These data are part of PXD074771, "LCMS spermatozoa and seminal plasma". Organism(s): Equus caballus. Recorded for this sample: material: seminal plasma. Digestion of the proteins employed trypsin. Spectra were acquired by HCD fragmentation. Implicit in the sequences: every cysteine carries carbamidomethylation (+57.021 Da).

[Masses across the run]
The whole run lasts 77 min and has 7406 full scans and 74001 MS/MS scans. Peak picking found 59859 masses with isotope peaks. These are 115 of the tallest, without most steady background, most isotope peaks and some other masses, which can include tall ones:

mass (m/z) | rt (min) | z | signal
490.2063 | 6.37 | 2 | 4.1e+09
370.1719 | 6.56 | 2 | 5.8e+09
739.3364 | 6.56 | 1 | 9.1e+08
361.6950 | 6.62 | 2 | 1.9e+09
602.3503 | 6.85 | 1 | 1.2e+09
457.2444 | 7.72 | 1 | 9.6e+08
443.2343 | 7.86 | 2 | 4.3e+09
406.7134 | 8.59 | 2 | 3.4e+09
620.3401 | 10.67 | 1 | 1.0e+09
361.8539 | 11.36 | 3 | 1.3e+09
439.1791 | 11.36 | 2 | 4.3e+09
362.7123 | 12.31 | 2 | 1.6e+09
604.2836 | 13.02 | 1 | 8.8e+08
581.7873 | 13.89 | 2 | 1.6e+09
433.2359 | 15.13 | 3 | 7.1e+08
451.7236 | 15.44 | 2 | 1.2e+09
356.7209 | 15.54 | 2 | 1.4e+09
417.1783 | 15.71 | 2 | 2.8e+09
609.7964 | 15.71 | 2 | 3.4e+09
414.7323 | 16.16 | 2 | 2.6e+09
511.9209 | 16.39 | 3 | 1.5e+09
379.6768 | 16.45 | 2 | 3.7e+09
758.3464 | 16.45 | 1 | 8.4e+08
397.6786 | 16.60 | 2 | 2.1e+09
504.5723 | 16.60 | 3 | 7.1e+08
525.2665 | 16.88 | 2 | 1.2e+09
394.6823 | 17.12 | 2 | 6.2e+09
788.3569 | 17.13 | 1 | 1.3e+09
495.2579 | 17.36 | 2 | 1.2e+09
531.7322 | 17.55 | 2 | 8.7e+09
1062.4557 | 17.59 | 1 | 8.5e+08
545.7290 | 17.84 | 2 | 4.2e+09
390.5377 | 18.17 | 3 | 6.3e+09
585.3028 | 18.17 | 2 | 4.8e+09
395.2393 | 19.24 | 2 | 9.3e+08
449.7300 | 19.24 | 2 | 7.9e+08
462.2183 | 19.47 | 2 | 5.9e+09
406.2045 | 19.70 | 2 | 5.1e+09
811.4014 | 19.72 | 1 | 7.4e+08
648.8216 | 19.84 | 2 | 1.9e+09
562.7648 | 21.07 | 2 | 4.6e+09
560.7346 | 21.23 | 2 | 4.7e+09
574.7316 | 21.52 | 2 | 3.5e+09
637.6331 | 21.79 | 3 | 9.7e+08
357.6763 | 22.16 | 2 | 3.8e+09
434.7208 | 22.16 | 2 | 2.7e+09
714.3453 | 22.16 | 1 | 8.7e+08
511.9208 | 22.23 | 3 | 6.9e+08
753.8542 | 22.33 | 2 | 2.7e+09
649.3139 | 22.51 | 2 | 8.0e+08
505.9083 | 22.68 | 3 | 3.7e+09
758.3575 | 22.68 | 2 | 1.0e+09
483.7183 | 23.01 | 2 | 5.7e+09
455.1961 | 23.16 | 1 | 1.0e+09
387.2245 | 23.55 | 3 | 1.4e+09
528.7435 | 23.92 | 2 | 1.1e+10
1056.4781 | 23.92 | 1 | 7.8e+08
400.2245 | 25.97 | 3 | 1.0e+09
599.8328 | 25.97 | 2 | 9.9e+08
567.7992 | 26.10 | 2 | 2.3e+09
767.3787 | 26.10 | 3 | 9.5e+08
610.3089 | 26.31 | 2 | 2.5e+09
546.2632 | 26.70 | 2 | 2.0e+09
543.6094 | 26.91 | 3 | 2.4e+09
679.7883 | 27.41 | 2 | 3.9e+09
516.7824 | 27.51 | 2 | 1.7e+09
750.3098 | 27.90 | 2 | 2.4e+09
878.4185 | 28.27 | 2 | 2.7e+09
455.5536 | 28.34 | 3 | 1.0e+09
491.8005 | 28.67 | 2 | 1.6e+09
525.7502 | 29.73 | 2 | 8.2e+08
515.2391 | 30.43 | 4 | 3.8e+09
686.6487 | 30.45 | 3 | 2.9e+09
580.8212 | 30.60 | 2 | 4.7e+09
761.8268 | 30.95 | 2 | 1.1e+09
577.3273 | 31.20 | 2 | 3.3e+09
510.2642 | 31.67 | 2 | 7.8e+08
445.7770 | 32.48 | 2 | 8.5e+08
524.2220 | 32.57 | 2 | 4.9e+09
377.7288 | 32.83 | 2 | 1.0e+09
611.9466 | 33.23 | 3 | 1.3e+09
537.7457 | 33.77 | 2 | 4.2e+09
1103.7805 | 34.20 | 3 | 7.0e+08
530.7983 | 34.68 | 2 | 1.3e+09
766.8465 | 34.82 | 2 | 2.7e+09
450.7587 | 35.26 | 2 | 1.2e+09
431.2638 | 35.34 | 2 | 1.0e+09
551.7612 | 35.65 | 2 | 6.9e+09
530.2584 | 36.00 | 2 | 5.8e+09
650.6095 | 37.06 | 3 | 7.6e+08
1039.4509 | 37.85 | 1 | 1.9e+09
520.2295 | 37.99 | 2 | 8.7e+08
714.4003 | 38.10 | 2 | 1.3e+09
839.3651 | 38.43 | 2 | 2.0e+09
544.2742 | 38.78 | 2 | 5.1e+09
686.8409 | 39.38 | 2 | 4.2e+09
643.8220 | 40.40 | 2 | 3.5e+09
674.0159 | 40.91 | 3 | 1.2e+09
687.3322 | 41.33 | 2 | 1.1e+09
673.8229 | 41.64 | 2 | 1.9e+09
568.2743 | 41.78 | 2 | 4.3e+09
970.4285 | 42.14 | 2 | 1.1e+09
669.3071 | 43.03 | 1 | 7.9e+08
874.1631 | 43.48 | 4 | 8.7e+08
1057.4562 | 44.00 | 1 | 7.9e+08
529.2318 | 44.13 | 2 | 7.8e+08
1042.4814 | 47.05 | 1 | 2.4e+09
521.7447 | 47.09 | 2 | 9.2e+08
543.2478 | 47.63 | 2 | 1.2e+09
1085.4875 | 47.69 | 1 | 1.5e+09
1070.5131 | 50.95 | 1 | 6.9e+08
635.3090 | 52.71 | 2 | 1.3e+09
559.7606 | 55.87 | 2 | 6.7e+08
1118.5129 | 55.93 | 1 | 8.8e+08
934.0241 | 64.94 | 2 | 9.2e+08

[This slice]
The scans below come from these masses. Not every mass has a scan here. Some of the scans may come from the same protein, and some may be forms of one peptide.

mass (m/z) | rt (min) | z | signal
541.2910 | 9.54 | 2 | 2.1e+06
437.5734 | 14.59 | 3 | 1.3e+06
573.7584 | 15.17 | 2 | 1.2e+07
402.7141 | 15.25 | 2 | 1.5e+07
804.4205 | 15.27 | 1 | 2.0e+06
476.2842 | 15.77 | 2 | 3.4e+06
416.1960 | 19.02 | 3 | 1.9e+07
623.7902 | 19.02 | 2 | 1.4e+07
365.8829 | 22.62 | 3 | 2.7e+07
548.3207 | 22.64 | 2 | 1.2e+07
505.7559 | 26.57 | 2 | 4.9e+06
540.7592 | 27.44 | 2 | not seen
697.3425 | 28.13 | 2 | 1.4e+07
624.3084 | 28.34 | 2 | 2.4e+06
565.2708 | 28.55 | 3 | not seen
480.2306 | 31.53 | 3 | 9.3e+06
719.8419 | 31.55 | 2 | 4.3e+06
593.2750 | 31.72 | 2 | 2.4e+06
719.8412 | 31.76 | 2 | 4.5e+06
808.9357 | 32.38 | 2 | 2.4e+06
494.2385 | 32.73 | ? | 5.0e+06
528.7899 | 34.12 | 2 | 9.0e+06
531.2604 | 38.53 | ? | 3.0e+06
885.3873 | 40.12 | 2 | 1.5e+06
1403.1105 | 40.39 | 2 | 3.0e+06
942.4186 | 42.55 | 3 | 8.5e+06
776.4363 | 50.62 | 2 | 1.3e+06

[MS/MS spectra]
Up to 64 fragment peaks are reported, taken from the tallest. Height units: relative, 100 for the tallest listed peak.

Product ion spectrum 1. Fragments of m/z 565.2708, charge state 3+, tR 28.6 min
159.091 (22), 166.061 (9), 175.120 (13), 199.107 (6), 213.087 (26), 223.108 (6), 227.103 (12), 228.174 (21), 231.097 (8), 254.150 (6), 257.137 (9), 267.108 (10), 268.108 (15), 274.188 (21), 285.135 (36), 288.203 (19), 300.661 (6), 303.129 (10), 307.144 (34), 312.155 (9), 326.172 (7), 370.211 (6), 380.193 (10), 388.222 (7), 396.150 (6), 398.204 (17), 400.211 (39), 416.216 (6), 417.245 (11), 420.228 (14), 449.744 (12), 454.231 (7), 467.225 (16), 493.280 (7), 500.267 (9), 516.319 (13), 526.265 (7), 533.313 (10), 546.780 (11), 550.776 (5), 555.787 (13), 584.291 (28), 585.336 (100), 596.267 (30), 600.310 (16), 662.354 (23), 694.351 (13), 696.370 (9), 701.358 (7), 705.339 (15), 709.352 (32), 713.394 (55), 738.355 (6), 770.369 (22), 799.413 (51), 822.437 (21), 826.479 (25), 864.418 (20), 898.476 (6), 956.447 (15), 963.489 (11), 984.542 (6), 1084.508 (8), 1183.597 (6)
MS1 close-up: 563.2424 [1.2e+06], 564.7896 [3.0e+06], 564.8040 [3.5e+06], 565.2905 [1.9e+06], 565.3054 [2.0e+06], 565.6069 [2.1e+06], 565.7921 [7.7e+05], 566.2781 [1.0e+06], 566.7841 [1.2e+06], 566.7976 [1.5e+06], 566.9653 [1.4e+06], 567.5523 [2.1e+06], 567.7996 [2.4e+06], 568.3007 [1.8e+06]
Peak annotations:
m/z 159.091: imm. W
m/z 175.120: y1
m/z 257.137: a2
m/z 285.135: b2
m/z 584.291: y5
m/z 705.339: y11 2+
m/z 738.355: b6
m/z 770.369: y6
m/z 956.447: y7
m/z 1084.508: y8
Suggested sequence: FHPEVQWWGSHQR - 99%
Apparently also in the isolation window: GSYSLSHVYTPNDVR (3+, m/z 565.61): y2 274.188, y5 600.310, y6 701.358, y7 864.418, y8 963.489

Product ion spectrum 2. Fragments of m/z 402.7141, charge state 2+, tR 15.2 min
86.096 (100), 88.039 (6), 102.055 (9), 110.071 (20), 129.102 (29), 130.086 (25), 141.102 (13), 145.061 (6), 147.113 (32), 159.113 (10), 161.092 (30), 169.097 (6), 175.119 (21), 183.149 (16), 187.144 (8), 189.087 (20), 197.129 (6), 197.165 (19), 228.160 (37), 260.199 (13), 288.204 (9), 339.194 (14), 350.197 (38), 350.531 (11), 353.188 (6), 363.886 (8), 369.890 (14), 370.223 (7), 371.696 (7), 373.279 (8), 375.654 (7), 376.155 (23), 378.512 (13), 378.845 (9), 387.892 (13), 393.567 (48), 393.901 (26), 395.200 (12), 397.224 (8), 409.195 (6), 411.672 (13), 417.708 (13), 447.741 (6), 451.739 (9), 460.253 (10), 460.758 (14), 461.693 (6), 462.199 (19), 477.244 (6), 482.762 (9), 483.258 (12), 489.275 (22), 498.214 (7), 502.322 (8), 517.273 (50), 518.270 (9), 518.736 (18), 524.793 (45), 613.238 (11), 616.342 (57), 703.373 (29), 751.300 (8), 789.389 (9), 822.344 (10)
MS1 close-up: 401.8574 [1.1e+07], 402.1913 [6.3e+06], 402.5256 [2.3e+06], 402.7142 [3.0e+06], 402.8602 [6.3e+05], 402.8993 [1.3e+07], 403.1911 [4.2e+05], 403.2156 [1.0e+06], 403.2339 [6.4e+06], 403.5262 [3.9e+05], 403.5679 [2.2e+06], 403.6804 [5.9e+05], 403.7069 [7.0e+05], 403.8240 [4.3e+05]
Peak annotations:
m/z 86.096: imm. L/I
m/z 88.039: imm. D
m/z 161.092: a2
m/z 175.119: y1
m/z 189.087: b2
m/z 288.204: y2
m/z 517.273: y4
m/z 616.342: y5
m/z 703.373: y6
Suggested sequence: TSVDNLR - 98%

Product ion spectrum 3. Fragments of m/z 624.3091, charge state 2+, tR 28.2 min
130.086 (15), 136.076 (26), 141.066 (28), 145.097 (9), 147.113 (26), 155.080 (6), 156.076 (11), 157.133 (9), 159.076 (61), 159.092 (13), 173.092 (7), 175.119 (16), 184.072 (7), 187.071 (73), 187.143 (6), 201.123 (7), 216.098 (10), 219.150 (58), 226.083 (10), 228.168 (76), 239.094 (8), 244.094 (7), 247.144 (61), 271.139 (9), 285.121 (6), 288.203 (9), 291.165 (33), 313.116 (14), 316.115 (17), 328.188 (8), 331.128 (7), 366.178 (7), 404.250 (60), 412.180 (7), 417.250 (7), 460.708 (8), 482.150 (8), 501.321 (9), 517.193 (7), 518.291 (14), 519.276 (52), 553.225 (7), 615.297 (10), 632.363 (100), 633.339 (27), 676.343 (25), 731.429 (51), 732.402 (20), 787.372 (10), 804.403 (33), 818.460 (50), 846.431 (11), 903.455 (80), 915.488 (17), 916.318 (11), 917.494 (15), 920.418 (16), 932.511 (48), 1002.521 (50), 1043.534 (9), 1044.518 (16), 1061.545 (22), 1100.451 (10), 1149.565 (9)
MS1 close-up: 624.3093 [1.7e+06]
Peak annotations:
m/z 130.086: y1-NH3
m/z 147.113: y1
m/z 159.076: a2
m/z 187.071: b2
m/z 216.098: int(EN-CO)
m/z 226.083: int(EN-H2O)
m/z 244.094: int(EN)
m/z 291.165: y3
m/z 316.115: b3
m/z 328.188: int(VID)
m/z 404.250: y4
m/z 517.193: b5
m/z 519.276: y5
m/z 632.363: y6
m/z 731.429: y7
m/z 818.460: y8
m/z 932.511: y9
m/z 1043.534: y10-H2O
m/z 1044.518: y10-NH3
m/z 1061.545: y10
Suggested sequence: GEENSVIDLGSK - 99%

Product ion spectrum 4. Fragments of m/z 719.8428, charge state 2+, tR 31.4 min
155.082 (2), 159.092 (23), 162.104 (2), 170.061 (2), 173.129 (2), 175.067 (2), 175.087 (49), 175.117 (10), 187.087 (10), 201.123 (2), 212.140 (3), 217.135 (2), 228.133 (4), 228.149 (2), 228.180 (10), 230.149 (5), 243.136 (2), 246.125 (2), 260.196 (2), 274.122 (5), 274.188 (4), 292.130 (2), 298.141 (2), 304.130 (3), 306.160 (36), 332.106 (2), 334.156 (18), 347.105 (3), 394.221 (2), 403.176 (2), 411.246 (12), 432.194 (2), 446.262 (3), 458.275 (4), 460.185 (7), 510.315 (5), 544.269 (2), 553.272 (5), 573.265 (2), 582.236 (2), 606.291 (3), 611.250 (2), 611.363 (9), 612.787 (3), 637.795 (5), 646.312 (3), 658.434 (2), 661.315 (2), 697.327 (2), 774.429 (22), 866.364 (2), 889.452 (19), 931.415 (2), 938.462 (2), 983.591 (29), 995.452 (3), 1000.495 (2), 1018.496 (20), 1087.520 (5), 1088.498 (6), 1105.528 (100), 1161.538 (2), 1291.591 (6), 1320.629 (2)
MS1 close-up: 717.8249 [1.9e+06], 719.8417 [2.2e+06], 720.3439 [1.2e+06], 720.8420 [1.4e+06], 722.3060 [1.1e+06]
Peak annotations:
m/z 159.092: imm. W
m/z 173.129: int(TV-CO)
m/z 175.117: y1
m/z 201.123: int(TV)
m/z 274.188: y2
m/z 306.160: a2
m/z 334.156: b2
m/z 394.221: y3-NH3
m/z 403.176: b3-H2O
m/z 411.246: y3
m/z 510.315: y4
m/z 544.269: y9-H2O 2+
m/z 553.272: y9 2+
m/z 611.363: y5
m/z 637.795: y10-NH3 2+
m/z 646.312: y10 2+
m/z 774.429: y6
m/z 889.452: y7
m/z 1000.495: y8-H2O
m/z 1018.496: y8
m/z 1087.520: y9-H2O
m/z 1088.498: y9-NH3
m/z 1105.528: y9
m/z 1291.591: y10
Suggested sequence: FWSEDYTVHVR - 99%

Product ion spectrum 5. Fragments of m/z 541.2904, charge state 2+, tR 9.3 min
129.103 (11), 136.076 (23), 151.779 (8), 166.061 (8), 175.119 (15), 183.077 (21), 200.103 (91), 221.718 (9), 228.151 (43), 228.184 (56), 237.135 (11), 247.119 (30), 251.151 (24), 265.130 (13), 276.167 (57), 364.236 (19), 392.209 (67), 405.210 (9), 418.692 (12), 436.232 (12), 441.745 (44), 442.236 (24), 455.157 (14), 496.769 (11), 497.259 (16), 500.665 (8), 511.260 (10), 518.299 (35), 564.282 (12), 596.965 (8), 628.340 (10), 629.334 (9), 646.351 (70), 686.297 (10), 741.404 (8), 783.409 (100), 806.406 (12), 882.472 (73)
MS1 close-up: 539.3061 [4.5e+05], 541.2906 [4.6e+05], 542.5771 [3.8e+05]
Peak annotations:
m/z 175.119: y1
m/z 183.077: b2-NH3
m/z 200.103: b2
m/z 237.135: int(VH)
m/z 276.167: y2
m/z 392.209: y6 2+
m/z 405.210: y3
m/z 436.232: b4
m/z 441.745: y7 2+
m/z 496.769: y8-H2O 2+
m/z 497.259: y8-NH3 2+
m/z 518.299: y4
m/z 564.282: b5
m/z 628.340: y5-H2O
m/z 629.334: y5-NH3
m/z 646.351: y5
m/z 783.409: y6
m/z 806.406: b7
m/z 882.472: y7
Suggested sequence: AQVHQLETR - 99%

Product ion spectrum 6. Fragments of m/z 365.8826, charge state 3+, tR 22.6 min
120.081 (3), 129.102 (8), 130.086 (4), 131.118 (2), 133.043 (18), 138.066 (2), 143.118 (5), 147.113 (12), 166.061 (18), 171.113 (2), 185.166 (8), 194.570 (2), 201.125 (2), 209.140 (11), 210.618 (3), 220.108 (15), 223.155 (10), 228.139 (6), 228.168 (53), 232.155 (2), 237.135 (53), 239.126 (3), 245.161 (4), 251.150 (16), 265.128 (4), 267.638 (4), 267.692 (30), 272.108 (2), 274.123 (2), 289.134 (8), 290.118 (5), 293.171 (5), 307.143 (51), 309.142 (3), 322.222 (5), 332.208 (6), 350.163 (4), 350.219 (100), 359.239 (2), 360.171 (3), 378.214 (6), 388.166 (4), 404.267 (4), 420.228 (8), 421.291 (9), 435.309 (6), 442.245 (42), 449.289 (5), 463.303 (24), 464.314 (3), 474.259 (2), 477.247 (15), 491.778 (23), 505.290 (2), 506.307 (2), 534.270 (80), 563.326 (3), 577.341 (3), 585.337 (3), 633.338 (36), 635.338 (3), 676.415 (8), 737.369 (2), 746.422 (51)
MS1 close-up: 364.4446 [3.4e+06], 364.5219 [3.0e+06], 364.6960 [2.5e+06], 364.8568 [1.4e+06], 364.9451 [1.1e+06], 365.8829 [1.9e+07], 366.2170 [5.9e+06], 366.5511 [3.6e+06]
Peak annotations:
m/z 129.102: y1-H2O
m/z 130.086: y1-NH3
m/z 133.043: imm. C(cam)
m/z 143.118: int(GL-CO)
m/z 147.113: y1
m/z 171.113: int(GL)
m/z 185.166: a2
m/z 209.140: int(VH-CO)
m/z 210.618: y3 2+
m/z 223.155: int(HL-CO)
m/z 232.155: b4 2+
m/z 237.135: int(VH)
m/z 239.126: y4 2+
m/z 251.150: int(HL)
m/z 267.638: y5 2+
m/z 274.123: int(LC)
m/z 289.134: y2-H2O
m/z 290.118: y2-NH3
m/z 307.143: y2
m/z 322.222: a3
m/z 332.208: b3-H2O
m/z 350.219: b3
m/z 388.166: int(GGLC)
m/z 420.228: y3
m/z 435.309: a4
m/z 442.245: y8 2+
m/z 449.289: int(VHLV)
m/z 463.303: b4
m/z 477.247: y4
m/z 491.778: y9 2+
m/z 534.270: y5
m/z 633.338: y6
m/z 676.415: b7
m/z 746.422: y7
Suggested sequence: IVHLVGGLCK - 99%

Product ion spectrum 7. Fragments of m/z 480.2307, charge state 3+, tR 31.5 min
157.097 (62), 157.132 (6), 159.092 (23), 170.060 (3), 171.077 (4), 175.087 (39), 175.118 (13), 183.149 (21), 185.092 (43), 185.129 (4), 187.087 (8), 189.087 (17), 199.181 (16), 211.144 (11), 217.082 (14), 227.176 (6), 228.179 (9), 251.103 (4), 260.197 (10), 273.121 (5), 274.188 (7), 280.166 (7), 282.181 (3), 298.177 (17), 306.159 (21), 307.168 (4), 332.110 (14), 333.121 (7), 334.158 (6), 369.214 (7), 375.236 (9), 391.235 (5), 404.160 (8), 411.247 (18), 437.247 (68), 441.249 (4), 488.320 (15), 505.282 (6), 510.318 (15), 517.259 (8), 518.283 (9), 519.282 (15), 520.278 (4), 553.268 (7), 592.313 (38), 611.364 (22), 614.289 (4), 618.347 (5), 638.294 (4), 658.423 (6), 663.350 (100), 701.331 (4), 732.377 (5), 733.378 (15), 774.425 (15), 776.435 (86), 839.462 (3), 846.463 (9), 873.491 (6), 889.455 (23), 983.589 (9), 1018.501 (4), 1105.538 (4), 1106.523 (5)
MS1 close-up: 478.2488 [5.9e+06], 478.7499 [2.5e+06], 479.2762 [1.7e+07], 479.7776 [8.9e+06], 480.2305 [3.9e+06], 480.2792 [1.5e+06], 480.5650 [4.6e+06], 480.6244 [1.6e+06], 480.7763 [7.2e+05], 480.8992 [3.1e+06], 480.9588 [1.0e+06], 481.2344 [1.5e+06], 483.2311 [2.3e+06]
The same neutral mass as scan 4, at another charge and at about the same time. The peaks in common include scan 4's y3, y4, y5, y6, y7, y8, y9 and y9 2+.
Peak annotations:
m/z 159.092: imm. W
m/z 175.118: y1
m/z 274.188: y2
m/z 306.159: a2
m/z 334.158: b2
m/z 411.247: y3
m/z 510.318: y4
m/z 553.268: y9 2+
m/z 611.364: y5
m/z 774.425: y6
m/z 889.455: y7
m/z 1018.501: y8
m/z 1105.538: y9
Suggested sequence: FWSEDYTVHVR - 98%

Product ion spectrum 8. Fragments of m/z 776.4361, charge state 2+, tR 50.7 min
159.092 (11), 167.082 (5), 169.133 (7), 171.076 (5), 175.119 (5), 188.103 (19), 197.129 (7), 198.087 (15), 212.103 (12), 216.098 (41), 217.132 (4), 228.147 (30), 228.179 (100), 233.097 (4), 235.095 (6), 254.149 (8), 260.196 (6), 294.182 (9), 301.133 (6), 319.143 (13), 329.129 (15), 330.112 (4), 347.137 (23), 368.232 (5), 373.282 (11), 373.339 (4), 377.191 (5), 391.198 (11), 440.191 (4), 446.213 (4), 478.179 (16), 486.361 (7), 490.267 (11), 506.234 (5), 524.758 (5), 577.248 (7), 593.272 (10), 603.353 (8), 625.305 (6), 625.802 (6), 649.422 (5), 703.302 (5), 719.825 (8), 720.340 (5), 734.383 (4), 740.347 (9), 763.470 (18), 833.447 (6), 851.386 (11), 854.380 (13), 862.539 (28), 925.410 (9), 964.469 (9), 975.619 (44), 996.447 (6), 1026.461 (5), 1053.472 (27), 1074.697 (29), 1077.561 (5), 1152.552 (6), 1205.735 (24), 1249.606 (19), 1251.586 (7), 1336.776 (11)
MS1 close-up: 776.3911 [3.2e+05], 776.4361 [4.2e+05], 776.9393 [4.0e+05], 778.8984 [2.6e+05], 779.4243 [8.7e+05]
Peak annotations:
m/z 188.103: a2
m/z 198.087: b2-H2O
m/z 216.098: b2
m/z 233.097: int(TM)
m/z 260.196: y2
m/z 319.143: a3
m/z 329.129: b3-H2O
m/z 330.112: b3-NH3
m/z 347.137: b3
m/z 373.282: y3
m/z 391.198: int(NYI)
m/z 478.179: b4
m/z 486.361: y4
m/z 490.267: int(LVNY)
m/z 577.248: b5
m/z 649.422: y5
m/z 763.470: y6
m/z 862.539: y7
m/z 975.619: y8
m/z 1074.697: y9
m/z 1205.735: y10
m/z 1336.776: y11
Suggested sequence: NTMMVLVNYILLK - 99%
Apparently also in the isolation window: LAMQEFMILPVGAANFSEAMR (3+, m/z 776.05): y1 175.119, y5 593.272, b6 720.340, y7 854.380, b8 964.469, y10 1053.472, y11 1152.552, y12 1249.606

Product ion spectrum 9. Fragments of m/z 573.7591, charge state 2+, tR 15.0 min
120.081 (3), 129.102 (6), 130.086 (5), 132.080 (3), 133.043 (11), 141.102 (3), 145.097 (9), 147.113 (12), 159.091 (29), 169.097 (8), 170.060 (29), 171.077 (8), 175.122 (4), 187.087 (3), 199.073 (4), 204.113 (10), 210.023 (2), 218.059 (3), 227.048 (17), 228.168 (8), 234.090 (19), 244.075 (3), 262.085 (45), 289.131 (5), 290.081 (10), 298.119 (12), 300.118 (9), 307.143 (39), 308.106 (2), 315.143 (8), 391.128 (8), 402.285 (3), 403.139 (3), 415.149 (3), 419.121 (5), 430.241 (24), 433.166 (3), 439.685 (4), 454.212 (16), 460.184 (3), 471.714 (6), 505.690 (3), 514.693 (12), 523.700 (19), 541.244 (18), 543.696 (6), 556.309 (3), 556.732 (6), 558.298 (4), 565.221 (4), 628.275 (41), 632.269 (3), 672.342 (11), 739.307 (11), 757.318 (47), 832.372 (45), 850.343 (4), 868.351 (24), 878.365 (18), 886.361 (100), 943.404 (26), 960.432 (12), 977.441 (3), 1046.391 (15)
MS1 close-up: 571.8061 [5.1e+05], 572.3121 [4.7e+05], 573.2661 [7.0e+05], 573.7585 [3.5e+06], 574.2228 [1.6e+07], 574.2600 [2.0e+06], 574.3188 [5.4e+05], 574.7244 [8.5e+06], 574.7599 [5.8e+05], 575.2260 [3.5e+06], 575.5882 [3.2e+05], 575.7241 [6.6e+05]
Peak annotations:
m/z 133.043: imm. C(cam)
m/z 159.091: imm. W
m/z 298.119: b2-NH3
m/z 315.143: b2
m/z 403.139: int(QCN)
m/z 430.241: y4
m/z 471.714: y8-H2O 2+
m/z 558.298: y5
m/z 672.342: y6
m/z 832.372: y7
m/z 943.404: y8-NH3
m/z 960.432: y8
Suggested sequence: WQCNQPSAR - 99%
Apparently also in the isolation window: TCEESSFCK (2+, m/z 574.22): y1 147.113, b2 262.085, y2 307.143, b3 391.128, y3 454.212, y4 541.244, y5 628.275, y6 757.318, y7 886.361, y8 1046.391

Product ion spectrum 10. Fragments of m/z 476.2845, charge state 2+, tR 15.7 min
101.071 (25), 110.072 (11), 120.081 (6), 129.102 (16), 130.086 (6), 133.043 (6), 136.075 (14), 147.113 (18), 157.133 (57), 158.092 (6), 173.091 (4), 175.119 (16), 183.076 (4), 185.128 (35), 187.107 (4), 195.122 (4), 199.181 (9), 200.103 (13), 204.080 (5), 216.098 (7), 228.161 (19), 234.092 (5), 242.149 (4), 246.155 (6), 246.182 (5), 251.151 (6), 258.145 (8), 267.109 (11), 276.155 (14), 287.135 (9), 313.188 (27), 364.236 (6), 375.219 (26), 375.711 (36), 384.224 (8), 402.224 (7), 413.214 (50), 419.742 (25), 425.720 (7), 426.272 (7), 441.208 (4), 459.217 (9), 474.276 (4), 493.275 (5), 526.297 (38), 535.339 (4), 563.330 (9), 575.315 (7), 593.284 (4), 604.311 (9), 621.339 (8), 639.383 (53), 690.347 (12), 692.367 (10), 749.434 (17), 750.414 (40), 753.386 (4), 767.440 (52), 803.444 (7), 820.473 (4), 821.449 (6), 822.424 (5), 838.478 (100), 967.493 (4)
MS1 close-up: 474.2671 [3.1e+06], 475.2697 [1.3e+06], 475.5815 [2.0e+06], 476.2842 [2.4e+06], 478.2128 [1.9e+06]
Peak annotations:
m/z 101.071: imm. Q
m/z 110.072: imm. H
m/z 129.102: y1-H2O
m/z 130.086: y1-NH3
m/z 147.113: y1
m/z 157.133: a2
m/z 185.128: b2
m/z 200.103: int(AQ)
m/z 242.149: int(QL)
m/z 251.151: int(LH)
m/z 258.145: y2-H2O
m/z 267.109: int(HE)
m/z 276.155: y2
m/z 313.188: b3
m/z 364.236: int(LLH)
m/z 375.219: y6-H2O 2+
m/z 375.711: y6-NH3 2+
m/z 384.224: y6 2+
m/z 413.214: y3
m/z 419.742: y7 2+
m/z 426.272: b4
m/z 493.275: int(LLHE)
m/z 526.297: y4
m/z 639.383: y5
m/z 749.434: y6-H2O
m/z 750.414: y6-NH3
m/z 767.440: y6
m/z 820.473: y7-H2O
m/z 821.449: y7-NH3
m/z 838.478: y7
Suggested sequence: IAQLLHEK - 99%

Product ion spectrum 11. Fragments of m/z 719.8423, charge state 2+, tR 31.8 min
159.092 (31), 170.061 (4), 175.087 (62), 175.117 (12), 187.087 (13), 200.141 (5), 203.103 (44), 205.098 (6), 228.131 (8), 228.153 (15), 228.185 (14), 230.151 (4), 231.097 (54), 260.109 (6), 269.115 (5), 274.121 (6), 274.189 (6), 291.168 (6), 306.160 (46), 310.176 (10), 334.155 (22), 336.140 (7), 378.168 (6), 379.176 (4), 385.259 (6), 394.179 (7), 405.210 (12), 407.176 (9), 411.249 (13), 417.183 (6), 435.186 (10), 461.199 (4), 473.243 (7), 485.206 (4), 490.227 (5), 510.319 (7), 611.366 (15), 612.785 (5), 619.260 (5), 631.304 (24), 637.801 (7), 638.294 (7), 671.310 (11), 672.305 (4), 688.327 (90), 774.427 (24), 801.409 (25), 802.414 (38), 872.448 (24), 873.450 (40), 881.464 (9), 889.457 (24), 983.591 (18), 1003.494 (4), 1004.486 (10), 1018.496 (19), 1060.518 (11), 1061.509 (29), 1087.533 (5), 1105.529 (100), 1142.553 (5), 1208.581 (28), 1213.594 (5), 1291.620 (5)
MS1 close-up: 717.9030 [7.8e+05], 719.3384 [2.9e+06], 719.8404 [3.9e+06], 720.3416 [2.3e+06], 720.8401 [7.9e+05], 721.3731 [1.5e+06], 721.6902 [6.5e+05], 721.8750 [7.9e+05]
The same neutral mass as scan 7, at another charge and at about the same time. Shared peaks include that scan's y2, y3, y4, y5, y6, y7, y8 and y9.
Peak annotations:
m/z 159.092: imm. W
m/z 175.117: y1
m/z 274.189: y2
m/z 306.160: a2
m/z 334.155: b2
m/z 411.249: y3
m/z 510.319: y4
m/z 611.366: y5
m/z 637.801: y10-NH3 2+
m/z 774.427: y6
m/z 889.457: y7
m/z 1018.496: y8
m/z 1087.533: y9-H2O
m/z 1105.529: y9
m/z 1291.620: y10
Suggested sequence: FWSEDYTVHVR - 99%

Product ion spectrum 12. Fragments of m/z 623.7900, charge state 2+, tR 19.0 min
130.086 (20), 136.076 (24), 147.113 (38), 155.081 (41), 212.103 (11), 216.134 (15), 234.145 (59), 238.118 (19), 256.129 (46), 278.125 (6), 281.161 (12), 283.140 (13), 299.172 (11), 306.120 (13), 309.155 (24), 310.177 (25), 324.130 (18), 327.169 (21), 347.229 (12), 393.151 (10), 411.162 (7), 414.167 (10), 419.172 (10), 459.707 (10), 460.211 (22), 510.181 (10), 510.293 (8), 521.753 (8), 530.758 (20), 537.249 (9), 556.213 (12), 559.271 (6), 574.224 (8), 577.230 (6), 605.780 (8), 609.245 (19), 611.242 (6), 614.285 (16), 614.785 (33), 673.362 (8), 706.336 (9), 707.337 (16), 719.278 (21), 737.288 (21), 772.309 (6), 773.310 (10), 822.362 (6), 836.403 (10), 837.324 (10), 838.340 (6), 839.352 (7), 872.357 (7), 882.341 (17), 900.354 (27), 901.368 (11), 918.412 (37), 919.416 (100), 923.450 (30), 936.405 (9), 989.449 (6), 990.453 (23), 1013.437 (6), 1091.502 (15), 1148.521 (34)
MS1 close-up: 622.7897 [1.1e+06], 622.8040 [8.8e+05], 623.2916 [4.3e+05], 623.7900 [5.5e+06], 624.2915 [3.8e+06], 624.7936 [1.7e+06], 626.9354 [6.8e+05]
Peak annotations:
m/z 130.086: y1-NH3
m/z 136.076: imm. Y
m/z 147.113: y1
m/z 216.134: y2-H2O
m/z 234.145: y2
m/z 306.120: b3-H2O
m/z 324.130: b3
m/z 347.229: y3
m/z 393.151: b4-H2O
m/z 411.162: b4
m/z 414.167: int(SYY)
m/z 510.293: y4
m/z 521.753: y8-H2O 2+
m/z 530.758: y8 2+
m/z 556.213: b5-H2O
m/z 559.271: y9 2+
m/z 574.224: b5
m/z 577.230: int(SYYY)
m/z 614.785: prec-H2O 2+
m/z 673.362: y5
m/z 719.278: b6-H2O
m/z 737.288: b6
m/z 872.357: a7
m/z 882.341: b7-H2O
m/z 900.354: b7
m/z 923.450: y7
m/z 1013.437: b8
Suggested sequence: EGHSYYYISK - 99%

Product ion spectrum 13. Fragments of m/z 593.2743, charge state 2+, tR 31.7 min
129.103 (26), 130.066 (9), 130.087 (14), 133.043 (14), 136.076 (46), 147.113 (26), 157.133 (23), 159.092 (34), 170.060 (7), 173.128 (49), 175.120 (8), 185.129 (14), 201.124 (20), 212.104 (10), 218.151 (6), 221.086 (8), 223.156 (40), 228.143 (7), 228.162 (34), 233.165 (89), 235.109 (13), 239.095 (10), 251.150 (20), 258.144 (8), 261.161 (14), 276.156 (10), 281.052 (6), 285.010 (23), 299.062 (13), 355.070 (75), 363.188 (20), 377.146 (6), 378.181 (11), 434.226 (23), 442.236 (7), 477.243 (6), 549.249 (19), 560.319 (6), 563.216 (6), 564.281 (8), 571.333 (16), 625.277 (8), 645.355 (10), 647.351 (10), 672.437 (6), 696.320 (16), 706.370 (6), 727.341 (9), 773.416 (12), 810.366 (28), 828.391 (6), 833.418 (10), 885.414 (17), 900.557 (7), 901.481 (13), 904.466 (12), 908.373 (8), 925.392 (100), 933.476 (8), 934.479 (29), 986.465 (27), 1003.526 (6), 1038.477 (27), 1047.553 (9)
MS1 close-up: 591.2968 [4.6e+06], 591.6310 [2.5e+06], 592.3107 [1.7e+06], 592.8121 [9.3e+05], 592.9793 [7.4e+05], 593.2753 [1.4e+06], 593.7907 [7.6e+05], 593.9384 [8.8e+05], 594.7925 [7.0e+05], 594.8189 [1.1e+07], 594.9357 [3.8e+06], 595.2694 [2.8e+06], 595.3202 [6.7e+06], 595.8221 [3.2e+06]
Peak annotations:
m/z 129.103: y1-H2O
m/z 130.087: y1-NH3
m/z 147.113: y1
m/z 233.165: a2
m/z 258.144: y2-H2O
m/z 261.161: b2
m/z 276.156: y2
m/z 363.188: y3
m/z 377.146: int(DNF)
m/z 434.226: y4
m/z 549.249: y5
m/z 696.320: y6
m/z 810.366: y7
m/z 908.373: y8-NH3
m/z 925.392: y8
m/z 1038.477: y9
Suggested sequence: FLDNFDASEK - 99%

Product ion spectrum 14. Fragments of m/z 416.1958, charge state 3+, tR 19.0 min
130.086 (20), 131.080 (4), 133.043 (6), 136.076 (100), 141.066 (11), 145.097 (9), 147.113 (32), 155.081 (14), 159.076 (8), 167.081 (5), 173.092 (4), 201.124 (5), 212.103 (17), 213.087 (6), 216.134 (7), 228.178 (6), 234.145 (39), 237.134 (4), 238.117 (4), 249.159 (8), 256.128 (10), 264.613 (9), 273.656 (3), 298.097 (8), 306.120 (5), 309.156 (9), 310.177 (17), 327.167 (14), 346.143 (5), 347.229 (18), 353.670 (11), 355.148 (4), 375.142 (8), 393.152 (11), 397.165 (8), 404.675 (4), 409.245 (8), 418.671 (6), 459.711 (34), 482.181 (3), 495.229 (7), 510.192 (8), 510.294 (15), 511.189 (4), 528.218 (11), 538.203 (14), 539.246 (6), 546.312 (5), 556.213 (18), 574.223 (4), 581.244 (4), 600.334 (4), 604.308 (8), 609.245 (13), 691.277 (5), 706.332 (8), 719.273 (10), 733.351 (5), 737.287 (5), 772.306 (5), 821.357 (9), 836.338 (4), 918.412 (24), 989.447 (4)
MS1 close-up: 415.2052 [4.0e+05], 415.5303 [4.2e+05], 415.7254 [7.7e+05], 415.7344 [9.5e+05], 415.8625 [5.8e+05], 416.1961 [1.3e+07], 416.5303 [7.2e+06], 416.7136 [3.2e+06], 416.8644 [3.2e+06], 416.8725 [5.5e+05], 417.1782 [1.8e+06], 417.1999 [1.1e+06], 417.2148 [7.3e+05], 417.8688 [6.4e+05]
The same neutral mass as scan 12, in a different charge state and at about the same time. The peaks in common include scan 12's b5, b6, y1, y2, y3 and y4.
Peak annotations:
m/z 130.086: y1-NH3
m/z 136.076: imm. Y
m/z 147.113: y1
m/z 159.076: a2
m/z 201.124: int(IS)
m/z 216.134: y2-H2O
m/z 234.145: y2
m/z 306.120: b3-H2O
m/z 347.229: y3
m/z 393.152: b4-H2O
m/z 510.294: y4
m/z 556.213: b5-H2O
m/z 574.223: b5
m/z 719.273: b6-H2O
m/z 737.287: b6
Suggested sequence: EGHSYYYISK - 99%

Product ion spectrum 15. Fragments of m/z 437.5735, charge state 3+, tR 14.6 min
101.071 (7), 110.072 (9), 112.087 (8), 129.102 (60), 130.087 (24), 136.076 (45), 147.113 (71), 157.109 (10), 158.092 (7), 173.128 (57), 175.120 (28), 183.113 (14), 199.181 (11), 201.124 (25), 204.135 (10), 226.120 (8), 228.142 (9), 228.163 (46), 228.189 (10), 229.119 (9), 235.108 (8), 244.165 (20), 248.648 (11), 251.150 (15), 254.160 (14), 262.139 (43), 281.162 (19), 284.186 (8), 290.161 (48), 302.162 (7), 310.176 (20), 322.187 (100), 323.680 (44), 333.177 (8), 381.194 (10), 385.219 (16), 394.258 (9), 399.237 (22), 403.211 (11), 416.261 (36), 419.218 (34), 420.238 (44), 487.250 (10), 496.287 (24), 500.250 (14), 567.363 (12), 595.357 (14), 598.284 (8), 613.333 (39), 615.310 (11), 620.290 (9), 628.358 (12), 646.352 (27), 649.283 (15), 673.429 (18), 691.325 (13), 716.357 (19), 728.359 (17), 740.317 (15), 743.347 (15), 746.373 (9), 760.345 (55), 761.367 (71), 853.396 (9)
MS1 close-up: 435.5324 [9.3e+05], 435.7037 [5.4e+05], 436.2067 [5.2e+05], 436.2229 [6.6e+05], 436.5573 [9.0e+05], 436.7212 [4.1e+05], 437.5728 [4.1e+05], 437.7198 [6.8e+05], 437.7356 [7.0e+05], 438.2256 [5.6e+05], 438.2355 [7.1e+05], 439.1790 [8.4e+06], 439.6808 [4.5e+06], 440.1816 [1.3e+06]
Peak annotations:
m/z 101.071: imm. Q
m/z 112.087: imm. R-NH3
m/z 129.102: y1-H2O
m/z 130.087: y1-NH3
m/z 147.113: y1
m/z 244.165: y2
m/z 248.648: b4 2+
m/z 399.237: b3
m/z 487.250: y4
m/z 496.287: b4
m/z 567.363: a5
m/z 595.357: b5
m/z 598.284: y5-NH3
m/z 615.310: y5
m/z 716.357: y6
Suggested sequence: LREPVTQDQPK - 99%

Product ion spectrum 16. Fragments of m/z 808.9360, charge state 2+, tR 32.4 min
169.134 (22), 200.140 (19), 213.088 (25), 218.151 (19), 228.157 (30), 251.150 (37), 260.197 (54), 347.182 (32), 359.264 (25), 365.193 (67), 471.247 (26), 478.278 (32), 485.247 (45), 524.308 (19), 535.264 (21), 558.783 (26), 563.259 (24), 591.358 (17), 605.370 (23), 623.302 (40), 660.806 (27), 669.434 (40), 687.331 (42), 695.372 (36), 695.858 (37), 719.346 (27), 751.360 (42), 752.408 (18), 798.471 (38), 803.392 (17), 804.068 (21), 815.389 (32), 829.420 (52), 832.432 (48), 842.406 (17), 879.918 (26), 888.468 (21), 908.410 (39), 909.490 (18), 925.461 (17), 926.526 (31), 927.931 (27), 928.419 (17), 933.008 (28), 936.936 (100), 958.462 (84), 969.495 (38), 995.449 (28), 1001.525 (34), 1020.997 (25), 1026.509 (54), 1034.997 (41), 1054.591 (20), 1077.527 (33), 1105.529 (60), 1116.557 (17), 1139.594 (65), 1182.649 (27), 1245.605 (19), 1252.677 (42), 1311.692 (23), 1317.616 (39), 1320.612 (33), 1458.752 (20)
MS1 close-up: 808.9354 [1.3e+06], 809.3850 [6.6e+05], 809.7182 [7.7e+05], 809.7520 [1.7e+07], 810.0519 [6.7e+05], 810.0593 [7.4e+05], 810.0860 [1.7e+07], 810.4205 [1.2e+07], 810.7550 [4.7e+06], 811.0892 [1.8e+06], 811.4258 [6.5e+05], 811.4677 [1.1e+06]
Peak annotations:
m/z 200.140: a2
m/z 260.197: y2
m/z 347.182: b3-H2O
m/z 365.193: b3
m/z 478.278: b4
m/z 524.308: y4
m/z 591.358: b5
m/z 695.372: y12 2+
m/z 925.461: y8
m/z 1026.509: y9
m/z 1139.594: y10
m/z 1252.677: y11
Suggested sequence: NLHLLTTQGDYTLK - 99%
Apparently also in the isolation window: GDGPVHGVIHFEQQQEGGPVVLK (3+, m/z 809.75): y3 359.264, b6 563.259, y7 669.434, b8 719.346, y8 798.471, b9 832.432, y9 926.526, b10 969.495, y10 1054.591, b11 1116.557, y11 1182.649, b12 1245.605, y12 1311.692, y13 1458.752

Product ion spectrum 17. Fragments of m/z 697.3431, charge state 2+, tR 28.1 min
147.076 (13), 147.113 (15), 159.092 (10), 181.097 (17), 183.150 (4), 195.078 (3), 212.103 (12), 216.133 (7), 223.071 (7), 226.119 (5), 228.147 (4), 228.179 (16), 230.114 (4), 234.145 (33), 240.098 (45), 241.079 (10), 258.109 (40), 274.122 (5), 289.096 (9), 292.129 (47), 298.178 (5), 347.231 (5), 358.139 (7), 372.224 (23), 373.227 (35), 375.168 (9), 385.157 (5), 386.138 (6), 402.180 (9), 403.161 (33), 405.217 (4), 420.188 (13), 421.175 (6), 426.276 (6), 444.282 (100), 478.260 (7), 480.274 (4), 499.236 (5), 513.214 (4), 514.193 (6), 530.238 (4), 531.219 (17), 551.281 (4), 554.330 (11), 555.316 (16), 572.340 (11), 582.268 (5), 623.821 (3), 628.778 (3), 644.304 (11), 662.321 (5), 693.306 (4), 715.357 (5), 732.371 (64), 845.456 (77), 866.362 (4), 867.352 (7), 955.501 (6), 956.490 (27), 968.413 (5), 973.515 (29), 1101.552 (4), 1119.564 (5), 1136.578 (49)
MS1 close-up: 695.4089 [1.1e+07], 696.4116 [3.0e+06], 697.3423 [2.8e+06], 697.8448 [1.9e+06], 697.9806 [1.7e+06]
Peak annotations:
m/z 147.113: y1
m/z 216.133: y2-H2O
m/z 226.119: int(QP)
m/z 230.114: a2
m/z 234.145: y2
m/z 240.098: b2-H2O
m/z 241.079: b2-NH3
m/z 258.109: b2
m/z 274.122: int(LC)
m/z 289.096: int(CQ)
m/z 292.129: int(QY)
m/z 298.178: int(PLS)
m/z 347.231: y3
m/z 402.180: int(QLC)
m/z 403.161: b3-H2O
m/z 405.217: int(YQL)
m/z 420.188: int(QYQ)
m/z 421.175: b3
m/z 426.276: y4-H2O
m/z 444.282: y4
m/z 478.260: y8-H2O 2+
m/z 499.236: int(LCQP)
m/z 530.238: int(QLCQ)
m/z 531.219: b4-H2O
m/z 554.330: y5-H2O
m/z 555.316: y5-NH3
m/z 572.340: y5
m/z 623.821: y10-H2O 2+
m/z 644.304: b5-H2O
m/z 662.321: b5
m/z 732.371: y6
m/z 845.456: y7
m/z 955.501: y8-H2O
m/z 956.490: y8-NH3
m/z 973.515: y8
m/z 1136.578: y9
Suggested sequence: EQYQLCQPLSK - 99%

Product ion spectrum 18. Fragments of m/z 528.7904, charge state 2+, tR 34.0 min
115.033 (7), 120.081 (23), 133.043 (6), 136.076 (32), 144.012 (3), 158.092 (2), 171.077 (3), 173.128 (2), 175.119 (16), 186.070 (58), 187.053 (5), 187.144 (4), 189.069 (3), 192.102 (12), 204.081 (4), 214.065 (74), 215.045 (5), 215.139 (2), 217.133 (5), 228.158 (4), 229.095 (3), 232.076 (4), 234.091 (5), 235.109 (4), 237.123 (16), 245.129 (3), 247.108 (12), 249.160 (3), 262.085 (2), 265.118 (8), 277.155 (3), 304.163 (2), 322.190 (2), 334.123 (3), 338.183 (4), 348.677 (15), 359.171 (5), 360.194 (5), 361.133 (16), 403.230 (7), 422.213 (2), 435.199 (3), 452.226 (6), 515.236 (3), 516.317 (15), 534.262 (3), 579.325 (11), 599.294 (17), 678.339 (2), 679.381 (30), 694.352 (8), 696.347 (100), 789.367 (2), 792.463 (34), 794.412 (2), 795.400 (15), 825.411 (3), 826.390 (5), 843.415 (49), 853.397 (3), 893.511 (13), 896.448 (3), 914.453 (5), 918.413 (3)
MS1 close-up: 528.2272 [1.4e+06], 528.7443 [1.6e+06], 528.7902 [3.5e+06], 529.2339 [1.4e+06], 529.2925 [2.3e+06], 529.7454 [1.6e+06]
Peak annotations:
m/z 136.076: imm. Y
m/z 158.092: y1-NH3
m/z 175.119: y1
m/z 237.123: a2
m/z 247.108: b2-H2O
m/z 265.118: b2
m/z 304.163: y2
m/z 360.194: b3-H2O
m/z 403.230: y3
m/z 516.317: y4
m/z 679.381: y5
m/z 792.463: y6
m/z 893.511: y7
Suggested sequence: YTLYLVER - 99%
Apparently also in the isolation window: CTTDGSLFR (2+, m/z 528.74): b2 262.085, y2 322.190, y5 579.325, y6 694.352, y7 795.400, y8 896.448

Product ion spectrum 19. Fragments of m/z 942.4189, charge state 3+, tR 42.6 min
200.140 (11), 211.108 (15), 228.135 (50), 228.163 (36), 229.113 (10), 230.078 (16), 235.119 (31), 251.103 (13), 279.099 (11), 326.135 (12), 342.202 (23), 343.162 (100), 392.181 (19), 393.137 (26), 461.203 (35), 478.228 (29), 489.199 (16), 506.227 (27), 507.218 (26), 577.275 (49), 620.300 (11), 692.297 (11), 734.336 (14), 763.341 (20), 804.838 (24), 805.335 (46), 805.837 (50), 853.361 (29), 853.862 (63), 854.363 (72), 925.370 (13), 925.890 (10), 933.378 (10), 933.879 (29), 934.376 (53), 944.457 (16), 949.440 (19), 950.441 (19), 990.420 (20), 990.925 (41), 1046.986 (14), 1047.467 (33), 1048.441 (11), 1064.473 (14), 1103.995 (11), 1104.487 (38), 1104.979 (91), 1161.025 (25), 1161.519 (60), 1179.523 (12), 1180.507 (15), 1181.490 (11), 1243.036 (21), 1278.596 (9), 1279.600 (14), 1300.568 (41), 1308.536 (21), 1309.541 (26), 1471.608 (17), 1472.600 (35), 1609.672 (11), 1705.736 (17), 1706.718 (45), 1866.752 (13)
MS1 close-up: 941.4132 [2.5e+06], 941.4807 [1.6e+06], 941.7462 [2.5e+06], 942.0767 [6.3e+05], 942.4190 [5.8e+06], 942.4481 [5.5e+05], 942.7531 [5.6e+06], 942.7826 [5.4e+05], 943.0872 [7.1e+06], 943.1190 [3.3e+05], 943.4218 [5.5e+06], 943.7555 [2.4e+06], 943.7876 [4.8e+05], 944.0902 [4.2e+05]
Peak annotations:
m/z 200.140: a2
m/z 211.108: b2-NH3
m/z 228.135: b2
m/z 326.135: b3-NH3
m/z 342.202: int(LDI)
m/z 343.162: b3
m/z 392.181: int(DYL)
m/z 478.228: a4
m/z 489.199: b4-NH3
m/z 506.227: b4
m/z 577.275: y5
m/z 692.297: y6
m/z 734.336: b6
m/z 763.341: y7
m/z 804.838: y14 2+
m/z 805.335: y14 2+ M+1
m/z 805.837: y14 2+ M+2
m/z 853.361: y15 2+
m/z 933.378: y16 2+
m/z 949.440: y9
m/z 950.441: y9 M+1
m/z 1064.473: y10
m/z 1308.536: y12
m/z 1309.541: y12 M+1
m/z 1471.608: y13
m/z 1705.736: y15
Suggested sequence: LNDYLDIICPHYEDDSVADAAMER - 99%

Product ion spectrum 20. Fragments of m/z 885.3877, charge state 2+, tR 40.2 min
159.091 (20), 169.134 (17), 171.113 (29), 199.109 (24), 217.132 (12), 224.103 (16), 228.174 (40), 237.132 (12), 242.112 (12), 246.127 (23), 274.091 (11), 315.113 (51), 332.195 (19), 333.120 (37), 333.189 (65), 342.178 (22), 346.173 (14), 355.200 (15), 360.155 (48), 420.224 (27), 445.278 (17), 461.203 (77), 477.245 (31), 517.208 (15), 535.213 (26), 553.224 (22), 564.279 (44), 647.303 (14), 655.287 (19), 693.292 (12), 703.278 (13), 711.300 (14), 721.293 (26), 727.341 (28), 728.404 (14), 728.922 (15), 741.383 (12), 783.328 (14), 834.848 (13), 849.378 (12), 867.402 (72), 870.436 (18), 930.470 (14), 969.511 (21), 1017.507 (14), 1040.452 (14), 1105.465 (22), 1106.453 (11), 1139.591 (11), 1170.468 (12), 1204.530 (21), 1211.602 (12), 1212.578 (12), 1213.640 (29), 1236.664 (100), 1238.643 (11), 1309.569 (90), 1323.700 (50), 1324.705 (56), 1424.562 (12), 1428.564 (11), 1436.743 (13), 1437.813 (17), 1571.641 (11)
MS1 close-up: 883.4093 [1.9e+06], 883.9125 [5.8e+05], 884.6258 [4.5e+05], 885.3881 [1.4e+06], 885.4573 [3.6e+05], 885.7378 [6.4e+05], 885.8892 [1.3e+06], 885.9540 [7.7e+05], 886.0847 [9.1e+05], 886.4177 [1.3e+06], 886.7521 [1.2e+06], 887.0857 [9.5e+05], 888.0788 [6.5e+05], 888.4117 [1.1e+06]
Peak annotations:
m/z 171.113: a2
m/z 199.109: b2
m/z 342.178: y3
m/z 346.173: b3
m/z 360.155: int(PFD)
m/z 461.203: b4
m/z 647.303: y6
m/z 655.287: y12 2+
m/z 783.328: b14 2+
m/z 834.848: y15 2+
m/z 1040.452: y9
m/z 1105.465: b10-H2O
m/z 1309.569: y12
m/z 1571.641: y14
Suggested sequence: TPFDPGDTYESAFHVS - 99%

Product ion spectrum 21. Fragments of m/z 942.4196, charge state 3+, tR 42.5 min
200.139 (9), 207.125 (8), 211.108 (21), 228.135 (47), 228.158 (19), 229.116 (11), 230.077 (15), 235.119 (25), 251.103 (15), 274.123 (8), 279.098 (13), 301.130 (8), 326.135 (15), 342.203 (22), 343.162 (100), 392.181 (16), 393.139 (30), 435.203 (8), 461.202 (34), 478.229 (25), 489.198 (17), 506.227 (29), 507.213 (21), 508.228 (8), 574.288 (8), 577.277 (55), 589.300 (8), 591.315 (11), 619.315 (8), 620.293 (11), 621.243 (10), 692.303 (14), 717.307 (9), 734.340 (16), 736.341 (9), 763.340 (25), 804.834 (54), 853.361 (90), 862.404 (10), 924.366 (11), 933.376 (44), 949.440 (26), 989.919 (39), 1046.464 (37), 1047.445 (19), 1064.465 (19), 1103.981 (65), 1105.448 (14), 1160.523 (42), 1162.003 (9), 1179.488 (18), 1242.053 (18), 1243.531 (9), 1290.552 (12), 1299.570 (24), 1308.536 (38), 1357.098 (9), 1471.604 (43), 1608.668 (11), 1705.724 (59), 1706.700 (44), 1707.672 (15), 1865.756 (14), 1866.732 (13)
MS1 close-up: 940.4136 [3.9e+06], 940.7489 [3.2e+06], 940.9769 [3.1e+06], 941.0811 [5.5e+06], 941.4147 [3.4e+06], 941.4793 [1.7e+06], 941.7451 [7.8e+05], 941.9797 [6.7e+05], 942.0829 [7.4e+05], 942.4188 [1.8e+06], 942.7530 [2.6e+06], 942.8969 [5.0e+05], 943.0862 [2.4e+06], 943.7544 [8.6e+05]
The same precursor as scan 19 and at about the same time. Shared peaks include scan 19's y9, y10, y12, y13, y14 2+, y15, y15 2+ and y16 2+.
Peak annotations:
m/z 200.139: a2
m/z 207.125: int(PH-CO)
m/z 211.108: b2-NH3
m/z 228.135: b2
m/z 230.077: int(ND)
m/z 235.119: int(PH)
m/z 251.103: int(DY-CO)
m/z 274.123: int(IC)
m/z 279.098: int(DY)
m/z 301.130: int(HY)
m/z 326.135: b3-NH3
m/z 342.203: int(LDI)
m/z 343.162: b3
m/z 392.181: int(DYL)
m/z 393.139: int(NDY)
m/z 435.203: y3
m/z 478.229: a4
m/z 489.198: b4-NH3
m/z 506.227: b4
m/z 507.213: int(DYLD)
m/z 577.277: y5
m/z 591.315: a5
m/z 619.315: b5
m/z 692.303: y6
m/z 717.307: b6-NH3
m/z 734.340: b6
m/z 763.340: y7
m/z 804.834: y14 2+
m/z 853.361: y15 2+
m/z 862.404: y8
m/z 924.366: y16-H2O 2+
m/z 933.376: y16 2+
m/z 949.440: y9
m/z 989.919: y17 2+
m/z 1046.464: y18 2+
m/z 1047.445: y10-NH3
m/z 1064.465: y10
m/z 1103.981: y19 2+
m/z 1160.523: b20 2+
m/z 1179.488: y11
m/z 1242.053: y21 2+
m/z 1290.552: y12-H2O
m/z 1299.570: y22 2+
m/z 1308.536: y12
m/z 1471.604: y13
m/z 1608.668: y14
m/z 1705.724: y15
m/z 1865.756: y16
Suggested sequence: LNDYLDIICPHYEDDSVADAAMER - 99%

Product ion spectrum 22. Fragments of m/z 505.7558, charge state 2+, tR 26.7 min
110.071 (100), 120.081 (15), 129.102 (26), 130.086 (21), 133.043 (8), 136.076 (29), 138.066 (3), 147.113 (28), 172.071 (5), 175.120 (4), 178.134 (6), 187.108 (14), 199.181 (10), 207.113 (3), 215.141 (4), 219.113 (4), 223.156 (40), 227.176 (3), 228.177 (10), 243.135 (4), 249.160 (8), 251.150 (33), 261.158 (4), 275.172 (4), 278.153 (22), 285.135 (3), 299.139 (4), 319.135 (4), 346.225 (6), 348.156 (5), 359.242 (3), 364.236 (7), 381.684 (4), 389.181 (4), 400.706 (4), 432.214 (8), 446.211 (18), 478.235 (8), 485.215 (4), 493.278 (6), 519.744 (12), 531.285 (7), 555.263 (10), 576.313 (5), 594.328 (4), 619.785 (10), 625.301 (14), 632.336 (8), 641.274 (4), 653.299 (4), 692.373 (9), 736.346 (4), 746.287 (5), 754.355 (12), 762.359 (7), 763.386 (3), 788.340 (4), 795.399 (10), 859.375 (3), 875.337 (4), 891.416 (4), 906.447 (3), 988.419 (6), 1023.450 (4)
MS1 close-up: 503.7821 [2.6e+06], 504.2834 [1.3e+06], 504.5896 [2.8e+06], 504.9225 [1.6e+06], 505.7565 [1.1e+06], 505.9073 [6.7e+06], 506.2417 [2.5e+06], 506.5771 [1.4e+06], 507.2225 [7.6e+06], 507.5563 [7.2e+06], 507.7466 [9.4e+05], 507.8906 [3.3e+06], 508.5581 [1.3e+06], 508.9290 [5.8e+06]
Peak annotations:
m/z 120.081: imm. F
m/z 129.102: y1-H2O
m/z 130.086: y1-NH3
m/z 147.113: y1
m/z 172.071: b2
m/z 261.158: y4 2+
m/z 275.172: y2
m/z 692.373: y6
m/z 736.346: b7
Suggested sequence: NGFGNFVQK - 90%

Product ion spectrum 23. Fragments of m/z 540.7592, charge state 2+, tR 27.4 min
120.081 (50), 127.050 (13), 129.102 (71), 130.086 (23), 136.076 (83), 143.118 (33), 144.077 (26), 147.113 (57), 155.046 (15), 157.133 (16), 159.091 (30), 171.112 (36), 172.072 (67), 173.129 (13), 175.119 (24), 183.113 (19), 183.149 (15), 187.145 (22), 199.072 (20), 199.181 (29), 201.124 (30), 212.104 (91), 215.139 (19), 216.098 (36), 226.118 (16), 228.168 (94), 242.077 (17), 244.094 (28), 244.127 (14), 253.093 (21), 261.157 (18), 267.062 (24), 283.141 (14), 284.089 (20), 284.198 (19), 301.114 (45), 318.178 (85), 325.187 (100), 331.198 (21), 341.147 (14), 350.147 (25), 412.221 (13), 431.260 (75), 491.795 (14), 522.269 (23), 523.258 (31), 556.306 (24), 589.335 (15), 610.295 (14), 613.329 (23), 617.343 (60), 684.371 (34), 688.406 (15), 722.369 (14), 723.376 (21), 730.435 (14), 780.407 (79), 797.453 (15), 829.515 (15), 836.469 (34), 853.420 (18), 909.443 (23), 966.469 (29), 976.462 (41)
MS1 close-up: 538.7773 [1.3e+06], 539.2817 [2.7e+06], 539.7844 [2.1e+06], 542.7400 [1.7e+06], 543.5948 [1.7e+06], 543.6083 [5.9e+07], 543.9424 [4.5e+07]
Peak annotations:
m/z 129.102: y1-H2O
m/z 130.086: y1-NH3
m/z 136.076: imm. Y
m/z 144.077: a2
m/z 147.113: y1
m/z 155.046: b2-NH3
m/z 159.091: imm. W
m/z 172.072: b2
m/z 244.127: y2-NH3
m/z 261.157: y2
m/z 284.089: b3-NH3
m/z 301.114: b3
m/z 318.178: y3
m/z 431.260: y4
m/z 617.343: y5
m/z 780.407: y6
m/z 909.443: y7
m/z 966.469: y8
Suggested sequence: NGEYWLGNK - 99%

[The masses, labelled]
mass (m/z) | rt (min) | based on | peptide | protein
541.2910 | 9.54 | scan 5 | AQVHQLETR | FGL1
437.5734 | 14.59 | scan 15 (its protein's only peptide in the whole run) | LREPVTQDQPK | FAM78A (rests on one peptide)
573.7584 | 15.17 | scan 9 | WQCNQPSAR | EFNA1
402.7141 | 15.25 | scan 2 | TSVDNLR | SERPINA3
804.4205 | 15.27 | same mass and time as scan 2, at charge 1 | TSVDNLR | SERPINA3
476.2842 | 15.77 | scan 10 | IAQLLHEK | FGL1
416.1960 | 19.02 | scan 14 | EGHSYYYISK | EFNA1
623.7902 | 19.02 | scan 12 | EGHSYYYISK | EFNA1
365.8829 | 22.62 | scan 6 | IVHLVGGLCK | SERPINA3
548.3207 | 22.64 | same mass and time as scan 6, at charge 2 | IVHLVGGLCK | SERPINA3
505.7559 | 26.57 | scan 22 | NGFGNFVQK | FGL1
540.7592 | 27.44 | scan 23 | NGEYWLGNK | FGL1
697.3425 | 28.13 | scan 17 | EQYQLCQPLSK | EFNA1
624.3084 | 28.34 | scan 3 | GEENSVIDLGSK | FGL1
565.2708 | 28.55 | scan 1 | FHPEVQWWGSHQR | FGL1
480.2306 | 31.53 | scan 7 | FWSEDYTVHVR | EFNA1
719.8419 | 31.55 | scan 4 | FWSEDYTVHVR | EFNA1
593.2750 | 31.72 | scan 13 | FLDNFDASEK | EF-hand domain-containing protein (A0A9L0RI54)
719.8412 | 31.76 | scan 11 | FWSEDYTVHVR | EFNA1
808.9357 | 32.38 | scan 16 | NLHLLTTQGDYTLK | FGL1
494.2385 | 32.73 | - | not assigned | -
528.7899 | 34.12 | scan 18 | YTLYLVER | EFNA1
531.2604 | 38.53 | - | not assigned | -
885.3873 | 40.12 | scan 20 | TPFDPGDTYESAFHVS | SERPINA3
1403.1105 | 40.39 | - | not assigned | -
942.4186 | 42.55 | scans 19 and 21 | LNDYLDIICPHYEDDSVADAAMER | EFNA1
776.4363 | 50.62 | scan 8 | NTMMVLVNYILLK | SERPINA3

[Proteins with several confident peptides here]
- Scans 1, 3, 5, 10, 16, 22 and 23: 7 peptides of Fibrinogen-like protein 1 (FGL1, A0A9L0SWS5). These scans cover residues 50-58, 66-73, 81-92, 157-188 and 234-246 of its 327 residues.
- Scans 2, 6, 8 and 20: 4 peptides of Serpin family A member 3 (SERPINA3, F6ZLR1). These scans cover residues 92-98, 242-264 and 269-284 of its 474 residues.
- Scans 4, 7, 9, 11, 12, 14, 17, 18, 19 and 21: 6 peptides of Ephrin-A1 (EFNA1, F6WFS0). These scans cover residues 32-85, 90-98 and 122-131 of its 317 residues.